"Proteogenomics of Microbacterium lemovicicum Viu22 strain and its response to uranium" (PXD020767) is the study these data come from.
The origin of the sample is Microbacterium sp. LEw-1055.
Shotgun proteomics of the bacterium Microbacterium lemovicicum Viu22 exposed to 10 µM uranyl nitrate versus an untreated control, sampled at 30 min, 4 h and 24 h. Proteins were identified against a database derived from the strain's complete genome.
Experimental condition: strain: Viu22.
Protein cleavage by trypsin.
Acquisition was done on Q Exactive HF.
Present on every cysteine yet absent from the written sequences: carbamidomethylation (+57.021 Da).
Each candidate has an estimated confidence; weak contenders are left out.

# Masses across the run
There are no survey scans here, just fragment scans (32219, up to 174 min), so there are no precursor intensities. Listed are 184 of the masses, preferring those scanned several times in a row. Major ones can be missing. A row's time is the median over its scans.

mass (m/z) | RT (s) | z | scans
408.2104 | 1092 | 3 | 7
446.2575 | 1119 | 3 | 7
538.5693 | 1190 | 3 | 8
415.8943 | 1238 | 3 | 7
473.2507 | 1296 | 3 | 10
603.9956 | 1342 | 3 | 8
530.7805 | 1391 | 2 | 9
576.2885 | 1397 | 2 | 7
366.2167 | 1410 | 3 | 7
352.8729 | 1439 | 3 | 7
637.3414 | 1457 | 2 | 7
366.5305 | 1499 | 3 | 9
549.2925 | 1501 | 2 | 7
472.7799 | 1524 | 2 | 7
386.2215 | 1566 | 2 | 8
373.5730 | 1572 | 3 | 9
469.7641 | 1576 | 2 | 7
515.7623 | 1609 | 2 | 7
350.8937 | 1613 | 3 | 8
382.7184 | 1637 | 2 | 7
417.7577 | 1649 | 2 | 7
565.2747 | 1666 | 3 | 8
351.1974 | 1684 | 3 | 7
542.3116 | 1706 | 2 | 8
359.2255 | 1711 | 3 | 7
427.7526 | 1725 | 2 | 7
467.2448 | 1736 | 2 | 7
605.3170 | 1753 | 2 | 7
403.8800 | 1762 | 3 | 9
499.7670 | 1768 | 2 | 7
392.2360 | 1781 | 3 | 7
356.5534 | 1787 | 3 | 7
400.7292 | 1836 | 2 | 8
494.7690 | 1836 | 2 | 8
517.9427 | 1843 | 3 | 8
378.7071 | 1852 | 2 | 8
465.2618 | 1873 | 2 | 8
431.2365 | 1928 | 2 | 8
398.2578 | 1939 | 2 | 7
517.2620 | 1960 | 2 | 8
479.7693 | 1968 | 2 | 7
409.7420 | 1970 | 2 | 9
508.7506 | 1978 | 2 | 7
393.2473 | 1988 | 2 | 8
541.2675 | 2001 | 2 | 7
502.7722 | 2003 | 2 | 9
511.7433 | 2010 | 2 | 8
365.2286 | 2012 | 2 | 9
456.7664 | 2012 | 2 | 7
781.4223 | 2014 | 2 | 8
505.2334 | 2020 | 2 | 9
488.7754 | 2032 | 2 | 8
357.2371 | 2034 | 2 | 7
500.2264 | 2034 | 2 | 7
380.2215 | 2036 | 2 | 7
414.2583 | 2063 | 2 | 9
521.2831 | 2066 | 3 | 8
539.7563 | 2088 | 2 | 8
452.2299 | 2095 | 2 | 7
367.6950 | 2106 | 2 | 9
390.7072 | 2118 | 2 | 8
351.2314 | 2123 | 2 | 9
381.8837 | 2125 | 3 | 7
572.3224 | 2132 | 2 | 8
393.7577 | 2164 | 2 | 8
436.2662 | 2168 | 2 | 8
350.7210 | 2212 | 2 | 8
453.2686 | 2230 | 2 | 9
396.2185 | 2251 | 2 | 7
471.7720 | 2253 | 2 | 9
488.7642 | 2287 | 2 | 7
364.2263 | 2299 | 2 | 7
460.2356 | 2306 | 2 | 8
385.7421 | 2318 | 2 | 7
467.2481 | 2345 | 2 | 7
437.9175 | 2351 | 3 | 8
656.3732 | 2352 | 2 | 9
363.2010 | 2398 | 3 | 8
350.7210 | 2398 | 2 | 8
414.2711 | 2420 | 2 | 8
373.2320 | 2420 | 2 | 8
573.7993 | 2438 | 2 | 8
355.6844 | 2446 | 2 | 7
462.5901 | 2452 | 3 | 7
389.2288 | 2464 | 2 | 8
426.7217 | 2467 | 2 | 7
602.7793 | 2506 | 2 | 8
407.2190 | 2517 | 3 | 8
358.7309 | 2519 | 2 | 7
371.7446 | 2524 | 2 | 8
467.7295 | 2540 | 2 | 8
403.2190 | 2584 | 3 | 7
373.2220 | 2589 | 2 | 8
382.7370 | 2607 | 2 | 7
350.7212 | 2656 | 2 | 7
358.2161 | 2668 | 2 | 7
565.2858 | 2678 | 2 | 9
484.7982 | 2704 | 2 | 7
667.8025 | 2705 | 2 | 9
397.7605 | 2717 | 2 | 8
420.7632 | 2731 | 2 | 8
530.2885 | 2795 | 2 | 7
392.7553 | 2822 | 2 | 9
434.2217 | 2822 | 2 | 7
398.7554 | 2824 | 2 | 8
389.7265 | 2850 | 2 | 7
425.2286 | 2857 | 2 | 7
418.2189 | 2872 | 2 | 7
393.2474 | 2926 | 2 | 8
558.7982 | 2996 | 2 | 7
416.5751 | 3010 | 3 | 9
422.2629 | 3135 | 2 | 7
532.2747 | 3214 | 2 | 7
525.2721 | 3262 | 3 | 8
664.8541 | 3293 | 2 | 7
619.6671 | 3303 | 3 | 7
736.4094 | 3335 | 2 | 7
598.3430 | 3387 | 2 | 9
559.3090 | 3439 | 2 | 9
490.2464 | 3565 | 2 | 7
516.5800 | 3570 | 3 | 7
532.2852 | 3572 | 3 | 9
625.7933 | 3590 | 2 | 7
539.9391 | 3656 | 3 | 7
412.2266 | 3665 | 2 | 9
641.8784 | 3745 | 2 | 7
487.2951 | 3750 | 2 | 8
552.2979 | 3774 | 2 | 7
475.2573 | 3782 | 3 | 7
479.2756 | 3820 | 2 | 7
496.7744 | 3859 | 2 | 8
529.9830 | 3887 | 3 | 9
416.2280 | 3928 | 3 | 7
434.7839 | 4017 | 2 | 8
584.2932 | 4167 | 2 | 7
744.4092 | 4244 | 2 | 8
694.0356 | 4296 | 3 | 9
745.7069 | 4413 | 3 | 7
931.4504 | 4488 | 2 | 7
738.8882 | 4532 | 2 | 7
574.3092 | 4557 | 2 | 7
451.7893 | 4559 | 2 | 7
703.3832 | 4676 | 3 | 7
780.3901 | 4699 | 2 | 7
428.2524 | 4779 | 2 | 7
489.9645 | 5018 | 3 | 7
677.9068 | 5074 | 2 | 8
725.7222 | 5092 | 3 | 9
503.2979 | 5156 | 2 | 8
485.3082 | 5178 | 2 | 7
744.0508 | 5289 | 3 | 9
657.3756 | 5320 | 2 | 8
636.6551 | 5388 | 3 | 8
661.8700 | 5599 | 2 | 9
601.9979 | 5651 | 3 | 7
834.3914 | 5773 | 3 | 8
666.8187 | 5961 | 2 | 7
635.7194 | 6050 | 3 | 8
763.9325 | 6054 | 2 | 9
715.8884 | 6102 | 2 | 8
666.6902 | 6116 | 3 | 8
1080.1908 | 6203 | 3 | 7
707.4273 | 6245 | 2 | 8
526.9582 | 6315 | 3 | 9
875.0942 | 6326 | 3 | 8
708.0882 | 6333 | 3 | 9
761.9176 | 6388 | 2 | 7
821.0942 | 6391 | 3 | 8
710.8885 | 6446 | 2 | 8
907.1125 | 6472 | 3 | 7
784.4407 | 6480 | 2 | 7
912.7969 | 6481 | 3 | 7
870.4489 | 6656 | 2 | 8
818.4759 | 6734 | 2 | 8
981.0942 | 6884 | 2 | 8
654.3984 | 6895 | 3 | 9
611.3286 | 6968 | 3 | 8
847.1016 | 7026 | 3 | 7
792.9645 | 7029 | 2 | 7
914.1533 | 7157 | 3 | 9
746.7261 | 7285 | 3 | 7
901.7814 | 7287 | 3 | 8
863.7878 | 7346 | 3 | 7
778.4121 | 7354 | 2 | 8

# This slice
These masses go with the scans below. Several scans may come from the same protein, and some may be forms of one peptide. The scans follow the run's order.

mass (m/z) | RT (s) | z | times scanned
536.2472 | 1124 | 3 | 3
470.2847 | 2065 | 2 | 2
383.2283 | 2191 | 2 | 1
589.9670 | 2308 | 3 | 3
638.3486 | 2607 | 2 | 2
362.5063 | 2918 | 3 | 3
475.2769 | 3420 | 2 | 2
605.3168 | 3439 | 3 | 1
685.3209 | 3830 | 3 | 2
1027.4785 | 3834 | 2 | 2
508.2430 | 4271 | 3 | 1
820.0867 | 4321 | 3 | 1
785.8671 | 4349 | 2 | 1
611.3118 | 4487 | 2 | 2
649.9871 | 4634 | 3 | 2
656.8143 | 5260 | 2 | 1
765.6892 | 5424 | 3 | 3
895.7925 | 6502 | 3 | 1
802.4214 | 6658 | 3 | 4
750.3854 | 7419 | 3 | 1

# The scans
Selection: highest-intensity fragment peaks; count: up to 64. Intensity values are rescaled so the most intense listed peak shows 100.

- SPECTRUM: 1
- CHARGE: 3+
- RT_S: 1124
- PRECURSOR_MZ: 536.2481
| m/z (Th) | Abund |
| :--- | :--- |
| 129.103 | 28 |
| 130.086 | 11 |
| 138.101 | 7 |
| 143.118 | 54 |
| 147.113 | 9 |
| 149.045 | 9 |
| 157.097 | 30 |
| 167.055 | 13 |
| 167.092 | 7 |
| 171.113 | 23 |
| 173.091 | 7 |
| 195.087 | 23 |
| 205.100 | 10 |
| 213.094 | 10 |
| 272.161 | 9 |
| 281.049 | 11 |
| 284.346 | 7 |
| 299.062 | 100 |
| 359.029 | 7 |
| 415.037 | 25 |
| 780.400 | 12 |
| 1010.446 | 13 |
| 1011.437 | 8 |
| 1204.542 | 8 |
Peak labels: 147.113 = y1, 780.400 = y6, 1010.446 = y8, 1204.542 = y10, 171.113 = b2, 272.161 = b3, 129.103 = y1-18, 130.086 = y1-17, 143.118 = a2
Top hit: VATMGHDDFRSNEK (prob. 90%)

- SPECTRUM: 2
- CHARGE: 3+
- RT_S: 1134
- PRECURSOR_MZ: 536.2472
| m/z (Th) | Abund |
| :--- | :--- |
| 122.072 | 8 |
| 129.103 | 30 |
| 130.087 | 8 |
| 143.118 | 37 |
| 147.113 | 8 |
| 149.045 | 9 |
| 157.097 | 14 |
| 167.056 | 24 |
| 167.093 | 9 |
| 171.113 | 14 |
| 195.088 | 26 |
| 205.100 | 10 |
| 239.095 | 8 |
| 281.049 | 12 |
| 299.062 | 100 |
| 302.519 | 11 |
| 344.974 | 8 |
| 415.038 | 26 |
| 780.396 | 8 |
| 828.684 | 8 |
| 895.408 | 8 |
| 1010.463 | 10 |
The same precursor as scan 1 and at about the same time. Shared peaks include that scan's b2, y1, y6 and y8.
Peak labels: 147.113 = y1, 780.396 = y6, 1010.463 = y8, 171.113 = b2, 129.103 = y1-18, 130.087 = y1-17, 143.118 = a2
Top hit: VATMGHDDFRSNEK (prob. 90%)

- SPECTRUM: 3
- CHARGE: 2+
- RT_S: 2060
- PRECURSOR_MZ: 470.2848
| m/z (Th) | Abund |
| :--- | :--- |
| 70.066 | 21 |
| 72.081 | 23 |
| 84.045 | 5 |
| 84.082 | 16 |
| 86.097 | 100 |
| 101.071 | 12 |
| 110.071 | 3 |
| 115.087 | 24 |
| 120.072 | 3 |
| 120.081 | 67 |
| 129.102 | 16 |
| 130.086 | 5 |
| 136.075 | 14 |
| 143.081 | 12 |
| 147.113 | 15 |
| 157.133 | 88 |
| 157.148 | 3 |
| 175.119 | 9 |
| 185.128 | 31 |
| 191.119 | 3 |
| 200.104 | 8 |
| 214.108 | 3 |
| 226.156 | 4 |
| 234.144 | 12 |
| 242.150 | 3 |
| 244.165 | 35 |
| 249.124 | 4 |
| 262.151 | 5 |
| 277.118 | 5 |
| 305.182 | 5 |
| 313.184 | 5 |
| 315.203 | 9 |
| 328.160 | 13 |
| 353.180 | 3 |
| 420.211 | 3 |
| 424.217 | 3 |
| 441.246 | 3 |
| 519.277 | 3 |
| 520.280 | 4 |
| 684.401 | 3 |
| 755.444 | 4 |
Peak labels: 147.113 = y1, 244.165 = y2, 315.203 = y3, 684.401 = y6, 755.444 = y7, 185.128 = b2, 129.102 = y1-18, 130.086 = y1-17, 226.156 = y2-18, 157.133 = a2, 200.104 = internal AQ, 242.150 = internal QL, 313.184 = internal LAQ, 328.160 = internal AQQ, 441.246 = internal LAQQ, 70.066 = imm P, 84.045 = imm Q-17, 84.082 = imm K-17, 86.097 = imm L/I, 101.071 = imm Q
Top hit: ALAQQLAPK (prob. 99%)

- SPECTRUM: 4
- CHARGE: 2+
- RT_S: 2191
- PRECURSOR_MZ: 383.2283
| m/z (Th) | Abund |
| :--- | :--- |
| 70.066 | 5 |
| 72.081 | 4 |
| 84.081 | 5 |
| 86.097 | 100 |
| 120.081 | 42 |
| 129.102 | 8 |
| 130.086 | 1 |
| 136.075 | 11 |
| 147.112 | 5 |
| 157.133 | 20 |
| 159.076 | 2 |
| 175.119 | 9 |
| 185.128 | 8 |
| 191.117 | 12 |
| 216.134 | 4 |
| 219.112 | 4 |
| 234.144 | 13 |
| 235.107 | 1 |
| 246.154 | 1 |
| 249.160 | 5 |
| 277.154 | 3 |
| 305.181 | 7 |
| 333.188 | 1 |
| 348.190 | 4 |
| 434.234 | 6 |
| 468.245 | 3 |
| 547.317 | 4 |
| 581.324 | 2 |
Peak labels: 147.112 = y1, 234.144 = y2, 305.181 = y3, 468.245 = y4, 581.324 = y5, 185.128 = b2, 129.102 = y1-18, 130.086 = y1-17, 216.134 = y2-18, 157.133 = a2, 159.076 = internal AS, 235.107 = internal YA, 249.160 = internal LY-28, 277.154 = internal LY, 348.190 = internal ALY, 84.081 = imm K-17, 86.097 = imm L/I, 136.075 = imm Y
Top hit: LALYASK (prob. 99%)
Source protein: 6-phosphogluconate dehydrogenase, decarboxylating (gndA, A0AAJ5VDA5, Microbacterium maritypicum)

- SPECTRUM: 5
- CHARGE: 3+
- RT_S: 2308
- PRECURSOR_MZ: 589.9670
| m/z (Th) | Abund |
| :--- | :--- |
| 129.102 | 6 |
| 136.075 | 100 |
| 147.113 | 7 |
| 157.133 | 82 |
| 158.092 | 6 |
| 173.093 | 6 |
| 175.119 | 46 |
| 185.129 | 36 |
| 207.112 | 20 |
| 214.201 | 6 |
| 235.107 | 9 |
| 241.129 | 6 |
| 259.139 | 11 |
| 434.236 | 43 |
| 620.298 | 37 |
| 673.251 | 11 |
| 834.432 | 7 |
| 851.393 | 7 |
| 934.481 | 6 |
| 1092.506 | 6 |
Peak labels: 175.119 = y1, 434.236 = y4, 620.298 = y6, 834.432 = y8, 1092.506 = y10, 185.129 = b2, 934.481 = b8, 158.092 = y1-17, 259.139 = y2-17, 157.133 = a2, 173.093 = internal AT, 207.112 = internal AY-28, 235.107 = internal AY, 136.075 = imm Y
Top hit: IAYATREETLGESATR (prob. 90%)

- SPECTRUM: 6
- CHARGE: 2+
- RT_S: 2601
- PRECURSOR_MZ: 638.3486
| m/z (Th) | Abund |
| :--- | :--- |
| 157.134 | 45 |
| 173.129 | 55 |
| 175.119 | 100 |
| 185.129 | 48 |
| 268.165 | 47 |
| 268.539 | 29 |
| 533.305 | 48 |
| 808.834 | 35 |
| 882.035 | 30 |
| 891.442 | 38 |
Peak labels: 175.119 = y1, 533.305 = y5, 891.442 = y9, 185.129 = b2, 268.165 = b3-18, 157.134 = a2
Top hit: ALTVTAADGTVTR (prob. 90%)

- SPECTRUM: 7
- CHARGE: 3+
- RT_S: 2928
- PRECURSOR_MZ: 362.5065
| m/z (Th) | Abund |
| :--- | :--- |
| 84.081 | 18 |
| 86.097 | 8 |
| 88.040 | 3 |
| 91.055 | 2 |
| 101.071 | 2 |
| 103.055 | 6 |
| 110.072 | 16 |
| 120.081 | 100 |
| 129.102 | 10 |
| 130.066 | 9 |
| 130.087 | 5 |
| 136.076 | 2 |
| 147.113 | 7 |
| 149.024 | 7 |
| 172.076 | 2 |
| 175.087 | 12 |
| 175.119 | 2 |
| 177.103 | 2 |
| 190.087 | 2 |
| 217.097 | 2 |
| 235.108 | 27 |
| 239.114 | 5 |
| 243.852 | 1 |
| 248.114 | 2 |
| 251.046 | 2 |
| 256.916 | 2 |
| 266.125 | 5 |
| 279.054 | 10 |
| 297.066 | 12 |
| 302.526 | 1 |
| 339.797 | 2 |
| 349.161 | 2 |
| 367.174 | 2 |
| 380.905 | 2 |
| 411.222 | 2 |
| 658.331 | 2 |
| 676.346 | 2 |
Peak labels: 147.113 = y1, 411.222 = y3, 676.346 = y6, 129.102 = y1-18, 130.087 = y1-17, 658.331 = y6-18, 88.040 = a1, 235.108 = a2, 239.114 = internal HT, 266.125 = internal GAH, 367.174 = internal GAHT, 84.081 = imm K-17, 110.072 = imm H, 120.081 = imm F, 136.076 = imm Y
Top hit: DFFGAHTYK (prob. 90%)
Source protein: 6-phosphogluconate dehydrogenase, decarboxylating (gndA, A0AAJ5VDA5, Microbacterium maritypicum)

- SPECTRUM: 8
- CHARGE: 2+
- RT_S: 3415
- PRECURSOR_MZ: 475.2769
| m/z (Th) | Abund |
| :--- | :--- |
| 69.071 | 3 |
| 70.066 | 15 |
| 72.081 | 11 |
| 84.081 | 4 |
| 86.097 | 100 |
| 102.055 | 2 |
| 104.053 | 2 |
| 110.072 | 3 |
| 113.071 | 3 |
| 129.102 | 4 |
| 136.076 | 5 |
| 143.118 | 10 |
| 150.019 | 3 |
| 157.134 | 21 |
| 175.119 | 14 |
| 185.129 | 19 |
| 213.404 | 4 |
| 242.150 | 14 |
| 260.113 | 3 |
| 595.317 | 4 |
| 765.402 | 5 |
Peak labels: 175.119 = y1, 595.317 = y5, 185.129 = b2, 242.150 = b3, 157.134 = a2, 86.097 = imm L/I, 136.076 = imm Y
Top hit: LAGIYGISR (prob. 95%)

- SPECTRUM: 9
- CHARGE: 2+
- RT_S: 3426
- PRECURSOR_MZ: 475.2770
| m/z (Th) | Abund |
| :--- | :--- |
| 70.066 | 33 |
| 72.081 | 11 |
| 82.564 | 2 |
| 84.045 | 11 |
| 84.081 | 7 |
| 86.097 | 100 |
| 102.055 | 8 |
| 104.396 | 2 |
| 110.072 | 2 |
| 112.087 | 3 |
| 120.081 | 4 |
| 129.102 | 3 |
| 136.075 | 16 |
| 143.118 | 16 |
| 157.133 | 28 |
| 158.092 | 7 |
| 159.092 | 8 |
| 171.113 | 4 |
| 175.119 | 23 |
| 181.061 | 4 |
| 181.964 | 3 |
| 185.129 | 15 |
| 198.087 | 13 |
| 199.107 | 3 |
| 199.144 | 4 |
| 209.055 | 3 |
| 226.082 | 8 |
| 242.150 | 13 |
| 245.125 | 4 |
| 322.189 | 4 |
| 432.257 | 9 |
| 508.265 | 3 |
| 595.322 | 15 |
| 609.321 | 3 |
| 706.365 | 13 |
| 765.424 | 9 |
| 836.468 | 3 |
The same precursor as scan 8 and at about the same time. Shared peaks include scan 8's b2, b3, y1 and y5.
Peak labels: 175.119 = y1, 432.257 = y4, 595.322 = y5, 765.424 = y7, 836.468 = y8, 185.129 = b2, 242.150 = b3, 158.092 = y1-17, 245.125 = y2-17, 157.133 = a2, 143.118 = internal GI-28, 171.113 = internal GI, 86.097 = imm L/I, 112.087 = imm R-17, 136.075 = imm Y
Top hit: LAGIYGISR (prob. 99%)

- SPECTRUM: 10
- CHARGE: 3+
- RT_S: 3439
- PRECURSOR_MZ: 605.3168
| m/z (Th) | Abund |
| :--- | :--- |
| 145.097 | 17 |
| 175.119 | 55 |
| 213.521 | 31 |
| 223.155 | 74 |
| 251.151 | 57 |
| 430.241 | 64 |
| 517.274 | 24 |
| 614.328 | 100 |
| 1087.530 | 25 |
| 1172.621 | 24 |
Peak labels: 175.119 = y1, 430.241 = y4, 517.274 = y5, 614.328 = y6, 251.151 = b2, 1087.530 = b9, 223.155 = a2
Top hit: HLYRPFESGLPSPTGR (prob. 90%)

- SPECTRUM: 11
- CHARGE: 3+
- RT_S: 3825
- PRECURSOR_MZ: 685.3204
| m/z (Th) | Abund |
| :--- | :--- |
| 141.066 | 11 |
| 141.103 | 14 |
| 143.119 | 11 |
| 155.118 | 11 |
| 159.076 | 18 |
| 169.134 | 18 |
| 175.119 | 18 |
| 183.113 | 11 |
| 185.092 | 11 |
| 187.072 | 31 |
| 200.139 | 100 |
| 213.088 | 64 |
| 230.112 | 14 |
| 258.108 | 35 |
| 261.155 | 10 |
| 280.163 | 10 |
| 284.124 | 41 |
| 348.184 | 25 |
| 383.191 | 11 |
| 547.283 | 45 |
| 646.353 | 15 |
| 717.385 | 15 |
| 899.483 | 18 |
Peak labels: 261.155 = y3, 348.184 = y4, 547.283 = y6, 646.353 = y7, 717.385 = y8, 187.072 = b2, 258.108 = b3, 159.076 = a2, 230.112 = a3
Top hit: ADAMSADSPVTQYAVAQSGGK (prob. 90%)

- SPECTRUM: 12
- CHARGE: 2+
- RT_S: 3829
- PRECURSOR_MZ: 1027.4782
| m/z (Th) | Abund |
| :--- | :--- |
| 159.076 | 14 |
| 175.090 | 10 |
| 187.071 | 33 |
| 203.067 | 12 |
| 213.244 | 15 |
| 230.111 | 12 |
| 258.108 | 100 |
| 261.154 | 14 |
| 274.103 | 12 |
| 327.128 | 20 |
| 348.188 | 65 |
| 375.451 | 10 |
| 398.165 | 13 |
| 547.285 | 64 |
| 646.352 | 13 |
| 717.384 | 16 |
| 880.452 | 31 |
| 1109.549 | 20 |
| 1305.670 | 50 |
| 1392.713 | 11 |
Same neutral mass as scan 11, in a different charge state and at about the same time. The peaks in common include that scan's b2, b3, y3, y4, y6, y7 and y8.
Peak labels: 261.154 = y3, 348.188 = y4, 547.285 = y6, 646.352 = y7, 717.384 = y8, 880.452 = y9, 1109.549 = y11, 1305.670 = y13, 1392.713 = y14, 187.071 = b2, 258.108 = b3, 159.076 = a2, 230.111 = a3, 203.067 = internal DS, 274.103 = internal SAD
Top hit: ADAMSADSPVTQYAVAQSGGK (prob. 99%)

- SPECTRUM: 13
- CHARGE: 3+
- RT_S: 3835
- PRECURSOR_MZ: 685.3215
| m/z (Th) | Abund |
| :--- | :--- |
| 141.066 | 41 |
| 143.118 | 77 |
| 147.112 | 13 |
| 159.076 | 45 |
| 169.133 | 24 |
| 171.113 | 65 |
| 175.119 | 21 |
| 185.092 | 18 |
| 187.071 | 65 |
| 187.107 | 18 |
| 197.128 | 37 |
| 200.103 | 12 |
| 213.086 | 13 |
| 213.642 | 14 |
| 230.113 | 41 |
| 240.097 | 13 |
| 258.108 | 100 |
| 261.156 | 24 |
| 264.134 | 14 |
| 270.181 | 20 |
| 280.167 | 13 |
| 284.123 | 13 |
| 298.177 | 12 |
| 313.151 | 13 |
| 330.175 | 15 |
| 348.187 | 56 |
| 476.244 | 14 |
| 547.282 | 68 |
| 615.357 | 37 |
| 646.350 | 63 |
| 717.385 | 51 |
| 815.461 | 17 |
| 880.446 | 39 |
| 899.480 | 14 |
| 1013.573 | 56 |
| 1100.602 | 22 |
Same neutral mass as scan 12, in a different charge state and at about the same time. Recurring here: scan 12's b2, b3, y3, y4, y6, y7, y8 and y9.
Peak labels: 147.112 = y1, 261.156 = y3, 348.187 = y4, 476.244 = y5, 547.282 = y6, 646.350 = y7, 717.385 = y8, 880.446 = y9, 187.071 = b2, 258.108 = b3, 187.107 = y2-17, 330.175 = y4-18, 240.097 = b3-18, 159.076 = a2, 230.113 = a3, 143.118 = internal AV-28, 169.133 = internal PV-28, 171.113 = internal AV, 185.092 = internal SP, 197.128 = internal PV, 200.103 = internal AQ, 280.167 = internal PVT-18, 298.177 = internal PVT
Top hit: ADAMSADSPVTQYAVAQSGGK (prob. 99%)

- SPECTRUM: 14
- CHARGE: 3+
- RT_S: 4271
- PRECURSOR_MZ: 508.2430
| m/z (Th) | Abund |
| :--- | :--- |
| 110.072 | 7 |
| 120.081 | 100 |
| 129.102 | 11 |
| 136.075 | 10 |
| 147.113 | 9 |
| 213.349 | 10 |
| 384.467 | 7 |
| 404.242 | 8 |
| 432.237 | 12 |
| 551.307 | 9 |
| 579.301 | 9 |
Peak labels: 147.113 = y1, 432.237 = b3, 579.301 = b4, 129.102 = y1-18, 404.242 = a3, 551.307 = a4, 120.081 = imm F, 136.075 = imm Y
Top hit: RQFFFPYDSGMK (prob. 90%)

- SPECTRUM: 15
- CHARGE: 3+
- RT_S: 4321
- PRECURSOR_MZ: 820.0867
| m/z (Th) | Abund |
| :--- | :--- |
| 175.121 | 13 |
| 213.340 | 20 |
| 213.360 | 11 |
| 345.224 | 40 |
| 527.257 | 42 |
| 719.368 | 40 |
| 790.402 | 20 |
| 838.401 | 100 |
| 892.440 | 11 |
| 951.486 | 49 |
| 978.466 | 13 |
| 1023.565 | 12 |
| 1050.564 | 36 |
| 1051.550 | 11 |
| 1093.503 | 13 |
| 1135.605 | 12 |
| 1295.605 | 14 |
Peak labels: 175.121 = y1, 345.224 = y3, 719.368 = y7, 790.402 = y8, 978.466 = y10, 1093.503 = y11, 1295.605 = y13, 527.257 = b5, 838.401 = b8, 951.486 = b9, 1050.564 = b10
Top hit: RPTGDPVDIVITTDSTATTGDVAR (prob. 90%)

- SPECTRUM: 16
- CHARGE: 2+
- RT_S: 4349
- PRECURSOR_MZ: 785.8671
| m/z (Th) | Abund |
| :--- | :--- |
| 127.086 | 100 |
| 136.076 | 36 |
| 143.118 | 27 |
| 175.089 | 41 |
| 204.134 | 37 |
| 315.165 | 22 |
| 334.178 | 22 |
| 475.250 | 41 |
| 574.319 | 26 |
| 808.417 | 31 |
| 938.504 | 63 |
Peak labels: 204.134 = y2, 475.250 = y5, 574.319 = y6, 808.417 = y8, 315.165 = y3-18, 175.089 = a2, 334.178 = internal YAV, 136.076 = imm Y
Top hit: AMTCDALYAVAAEGK (prob. 90%)

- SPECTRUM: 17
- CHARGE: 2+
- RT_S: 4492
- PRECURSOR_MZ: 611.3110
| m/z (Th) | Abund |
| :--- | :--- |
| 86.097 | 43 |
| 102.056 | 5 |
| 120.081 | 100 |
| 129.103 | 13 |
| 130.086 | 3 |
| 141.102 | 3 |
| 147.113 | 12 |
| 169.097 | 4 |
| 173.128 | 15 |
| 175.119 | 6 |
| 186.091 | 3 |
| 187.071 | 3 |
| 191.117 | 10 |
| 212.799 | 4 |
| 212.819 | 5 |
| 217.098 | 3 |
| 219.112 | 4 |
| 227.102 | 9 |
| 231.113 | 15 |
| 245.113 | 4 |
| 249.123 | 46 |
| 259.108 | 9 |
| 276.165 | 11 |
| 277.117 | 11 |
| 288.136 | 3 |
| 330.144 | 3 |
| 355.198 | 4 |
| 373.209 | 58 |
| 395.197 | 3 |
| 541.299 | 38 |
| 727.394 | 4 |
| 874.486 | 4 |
Peak labels: 147.113 = y1, 373.209 = y3, 541.299 = y5, 727.394 = y7, 277.117 = b2, 129.103 = y1-18, 130.086 = y1-17, 355.198 = y3-18, 259.108 = b2-18, 330.144 = b3-18, 102.056 = a1, 249.123 = a2, 141.102 = internal PA-28, 169.097 = internal PA, 191.117 = internal FA-28, 219.112 = internal FA, 227.102 = internal PE, 120.081 = imm F
Top hit: EFAFSVPAPEK (prob. 99%)

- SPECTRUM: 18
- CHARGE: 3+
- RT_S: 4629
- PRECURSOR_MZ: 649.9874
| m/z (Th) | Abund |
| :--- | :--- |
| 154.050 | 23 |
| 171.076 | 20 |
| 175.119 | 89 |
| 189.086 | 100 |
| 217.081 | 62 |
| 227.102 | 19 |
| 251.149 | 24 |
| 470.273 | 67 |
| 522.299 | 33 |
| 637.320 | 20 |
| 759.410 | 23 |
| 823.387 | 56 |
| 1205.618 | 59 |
Peak labels: 175.119 = y1, 522.299 = y4, 637.320 = y5, 823.387 = y7, 1205.618 = y11, 217.081 = b2, 189.086 = a2, 251.149 = internal LH
Top hit: SEEFLHPTAIGEDTFVR (prob. 90%)

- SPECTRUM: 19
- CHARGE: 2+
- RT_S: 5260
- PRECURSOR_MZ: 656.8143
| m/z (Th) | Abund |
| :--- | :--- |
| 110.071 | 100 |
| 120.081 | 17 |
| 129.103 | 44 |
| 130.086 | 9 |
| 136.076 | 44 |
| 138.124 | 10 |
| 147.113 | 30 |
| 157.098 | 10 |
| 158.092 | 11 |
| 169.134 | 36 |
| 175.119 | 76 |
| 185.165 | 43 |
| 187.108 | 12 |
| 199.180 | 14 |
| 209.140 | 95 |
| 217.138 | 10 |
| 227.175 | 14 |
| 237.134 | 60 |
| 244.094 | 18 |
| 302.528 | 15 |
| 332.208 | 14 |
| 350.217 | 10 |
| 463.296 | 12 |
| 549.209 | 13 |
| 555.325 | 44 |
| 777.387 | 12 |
Peak labels: no assignments
Top hit: unidentified

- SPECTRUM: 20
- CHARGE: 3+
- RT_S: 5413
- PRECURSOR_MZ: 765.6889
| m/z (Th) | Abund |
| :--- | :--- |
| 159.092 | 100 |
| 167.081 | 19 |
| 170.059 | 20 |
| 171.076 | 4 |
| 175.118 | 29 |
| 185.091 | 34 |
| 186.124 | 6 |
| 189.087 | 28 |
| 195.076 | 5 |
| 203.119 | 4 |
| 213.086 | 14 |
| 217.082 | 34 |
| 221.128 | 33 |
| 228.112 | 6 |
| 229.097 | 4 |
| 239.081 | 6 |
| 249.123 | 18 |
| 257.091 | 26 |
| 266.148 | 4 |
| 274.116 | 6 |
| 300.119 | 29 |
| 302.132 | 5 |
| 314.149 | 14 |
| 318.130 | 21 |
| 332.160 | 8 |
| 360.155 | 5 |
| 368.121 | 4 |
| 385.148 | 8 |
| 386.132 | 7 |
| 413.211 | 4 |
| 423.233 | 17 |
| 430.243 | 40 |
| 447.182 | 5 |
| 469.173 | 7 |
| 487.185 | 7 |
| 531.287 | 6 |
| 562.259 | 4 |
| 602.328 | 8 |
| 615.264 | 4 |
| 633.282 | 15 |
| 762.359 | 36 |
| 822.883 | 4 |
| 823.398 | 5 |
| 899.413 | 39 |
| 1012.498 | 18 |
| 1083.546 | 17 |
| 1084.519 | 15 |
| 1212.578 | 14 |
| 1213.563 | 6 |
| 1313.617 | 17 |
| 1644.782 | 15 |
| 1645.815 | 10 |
Peak labels: 175.118 = y1, 430.243 = y4, 531.287 = y5, 266.148 = y5^2+, 602.328 = y6, 762.359 = y7, 899.413 = y8, 1012.498 = y9, 1083.546 = y10, 1212.578 = y11, 1313.617 = y12, 1644.782 = y15, 822.883 = y15^2+, 274.116 = b2, 413.211 = y4-17, 385.148 = b3-18, 167.081 = internal PS-18, 185.091 = internal PS, 189.087 = internal SE-28, 217.082 = internal SE, 221.128 = internal TF-28, 249.123 = internal TF, 300.119 = internal SET-18, 302.132 = internal TEA, 314.149 = internal FPS-18, 318.130 = internal SET, 332.160 = internal FPS, 159.092 = imm W
Top hit: WSETFPSFTEALHCATPGTR (prob. 99%)

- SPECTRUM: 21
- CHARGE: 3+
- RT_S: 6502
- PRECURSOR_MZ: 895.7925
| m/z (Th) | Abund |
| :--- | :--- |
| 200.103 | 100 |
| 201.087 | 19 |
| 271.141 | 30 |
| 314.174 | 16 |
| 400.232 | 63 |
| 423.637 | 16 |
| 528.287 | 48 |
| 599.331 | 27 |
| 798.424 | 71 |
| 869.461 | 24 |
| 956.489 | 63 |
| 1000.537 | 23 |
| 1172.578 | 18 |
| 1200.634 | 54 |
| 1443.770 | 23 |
Peak labels: 400.232 = y4, 528.287 = y5, 599.331 = y6, 798.424 = y8, 869.461 = y9, 956.489 = y10, 1172.578 = y12, 200.103 = b2, 271.141 = b3, 1200.634 = b11, 201.087 = internal AE, 314.174 = internal VVD
Top hit: AQAVVDRFLAELEASESAAQAQGPRA (prob. 90%)

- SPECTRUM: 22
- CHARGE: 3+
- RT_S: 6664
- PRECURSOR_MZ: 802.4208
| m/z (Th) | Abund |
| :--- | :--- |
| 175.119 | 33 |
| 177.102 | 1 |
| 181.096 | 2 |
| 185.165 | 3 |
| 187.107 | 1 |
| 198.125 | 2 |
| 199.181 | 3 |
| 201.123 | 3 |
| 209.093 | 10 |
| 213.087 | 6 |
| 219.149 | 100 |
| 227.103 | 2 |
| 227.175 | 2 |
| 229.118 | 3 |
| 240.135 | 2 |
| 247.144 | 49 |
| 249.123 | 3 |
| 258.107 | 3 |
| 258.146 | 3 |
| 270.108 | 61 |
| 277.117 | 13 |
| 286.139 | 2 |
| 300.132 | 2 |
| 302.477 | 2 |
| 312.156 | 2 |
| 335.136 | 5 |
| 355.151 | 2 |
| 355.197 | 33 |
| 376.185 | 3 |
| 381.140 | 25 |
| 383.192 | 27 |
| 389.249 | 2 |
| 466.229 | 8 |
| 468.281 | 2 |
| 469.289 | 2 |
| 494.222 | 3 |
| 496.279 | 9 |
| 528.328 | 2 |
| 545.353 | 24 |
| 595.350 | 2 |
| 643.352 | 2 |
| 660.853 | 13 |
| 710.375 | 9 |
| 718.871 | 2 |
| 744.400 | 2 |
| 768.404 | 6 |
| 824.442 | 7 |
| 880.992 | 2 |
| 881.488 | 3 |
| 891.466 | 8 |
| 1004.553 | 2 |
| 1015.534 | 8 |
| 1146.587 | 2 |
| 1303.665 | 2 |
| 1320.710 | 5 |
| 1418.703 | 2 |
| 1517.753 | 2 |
Peak labels: 175.119 = y1, 545.353 = y4, 1320.710 = y12, 660.853 = y12^2+, 824.442 = y15^2+, 880.992 = y16^2+, 1015.534 = y19^2+, 247.144 = b2, 376.185 = b3, 528.328 = y4-17, 643.352 = y5-17, 744.400 = y6-17, 891.466 = y7-17, 1004.553 = y8-17, 1303.665 = y12-17, 1418.703 = y13-17, 1517.753 = y14-17, 219.149 = a2, 199.181 = internal II-28, 201.123 = internal DI-28, 209.093 = internal EP-18, 227.103 = internal EP, 227.175 = internal II, 229.118 = internal DI, 249.123 = internal FT, 270.108 = internal PGD, 277.117 = internal FE, 286.139 = internal GDI, 300.132 = internal GGNA, 383.192 = internal PGDI, 496.279 = internal PGDII, 881.488 = y16^2+ iso1
Top hit: VFEPGDIIVDGGNALFTDTIRR (prob. 90%)
Source protein: a variant or close relative of 6-phosphogluconate dehydrogenase, decarboxylating (gndA, A0AAJ5VDA5, Microbacterium maritypicum)

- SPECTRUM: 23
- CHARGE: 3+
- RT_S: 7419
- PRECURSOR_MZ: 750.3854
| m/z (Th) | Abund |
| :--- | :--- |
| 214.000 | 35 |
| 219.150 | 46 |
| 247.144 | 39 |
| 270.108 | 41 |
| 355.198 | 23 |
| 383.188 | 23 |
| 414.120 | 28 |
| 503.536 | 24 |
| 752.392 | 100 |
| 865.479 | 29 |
Peak labels: 752.392 = y6, 865.479 = y7, 247.144 = b2, 219.150 = a2, 270.108 = internal PGD
Top hit: VFEPGDIIVDGGNALFTDTIR (prob. 60%)
Source protein: a variant or close relative of 6-phosphogluconate dehydrogenase, decarboxylating (gndA, A0AAJ5VDA5, Microbacterium maritypicum), if the peptide is right

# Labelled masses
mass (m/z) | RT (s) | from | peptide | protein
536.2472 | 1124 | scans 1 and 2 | VATMGHDDFRSNEK | -
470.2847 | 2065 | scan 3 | ALAQQLAPK | -
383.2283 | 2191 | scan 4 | LALYASK | gndA
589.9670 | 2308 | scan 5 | IAYATREETLGESATR | -
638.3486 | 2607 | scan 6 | ALTVTAADGTVTR | -
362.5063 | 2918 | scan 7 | DFFGAHTYK | gndA
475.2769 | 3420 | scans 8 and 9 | LAGIYGISR | -
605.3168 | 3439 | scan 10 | HLYRPFESGLPSPTGR | -
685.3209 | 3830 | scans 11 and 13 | ADAMSADSPVTQYAVAQSGGK | -
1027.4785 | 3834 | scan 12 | ADAMSADSPVTQYAVAQSGGK | -
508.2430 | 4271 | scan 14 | RQFFFPYDSGMK | -
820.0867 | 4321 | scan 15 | RPTGDPVDIVITTDSTATTGDVAR | -
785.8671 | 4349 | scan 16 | AMTCDALYAVAAEGK | -
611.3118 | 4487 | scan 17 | EFAFSVPAPEK | -
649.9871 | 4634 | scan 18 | SEEFLHPTAIGEDTFVR | -
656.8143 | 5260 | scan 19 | unknown | -
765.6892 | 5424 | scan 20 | WSETFPSFTEALHCATPGTR | -
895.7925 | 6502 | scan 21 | AQAVVDRFLAELEASESAAQAQGPRA | -
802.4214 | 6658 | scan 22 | VFEPGDIIVDGGNALFTDTIRR | a variant or close relative of gndA
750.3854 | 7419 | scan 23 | VFEPGDIIVDGGNALFTDTIR (uncertain) | a variant or close relative of gndA, if the peptide is right

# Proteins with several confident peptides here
- Scans 4, 7 and 22: 3 peptides of 6-phosphogluconate dehydrogenase, decarboxylating (gndA, A0AAJ5VDA5, Microbacterium maritypicum) or of its close relatives. Scan 23 may belong here too.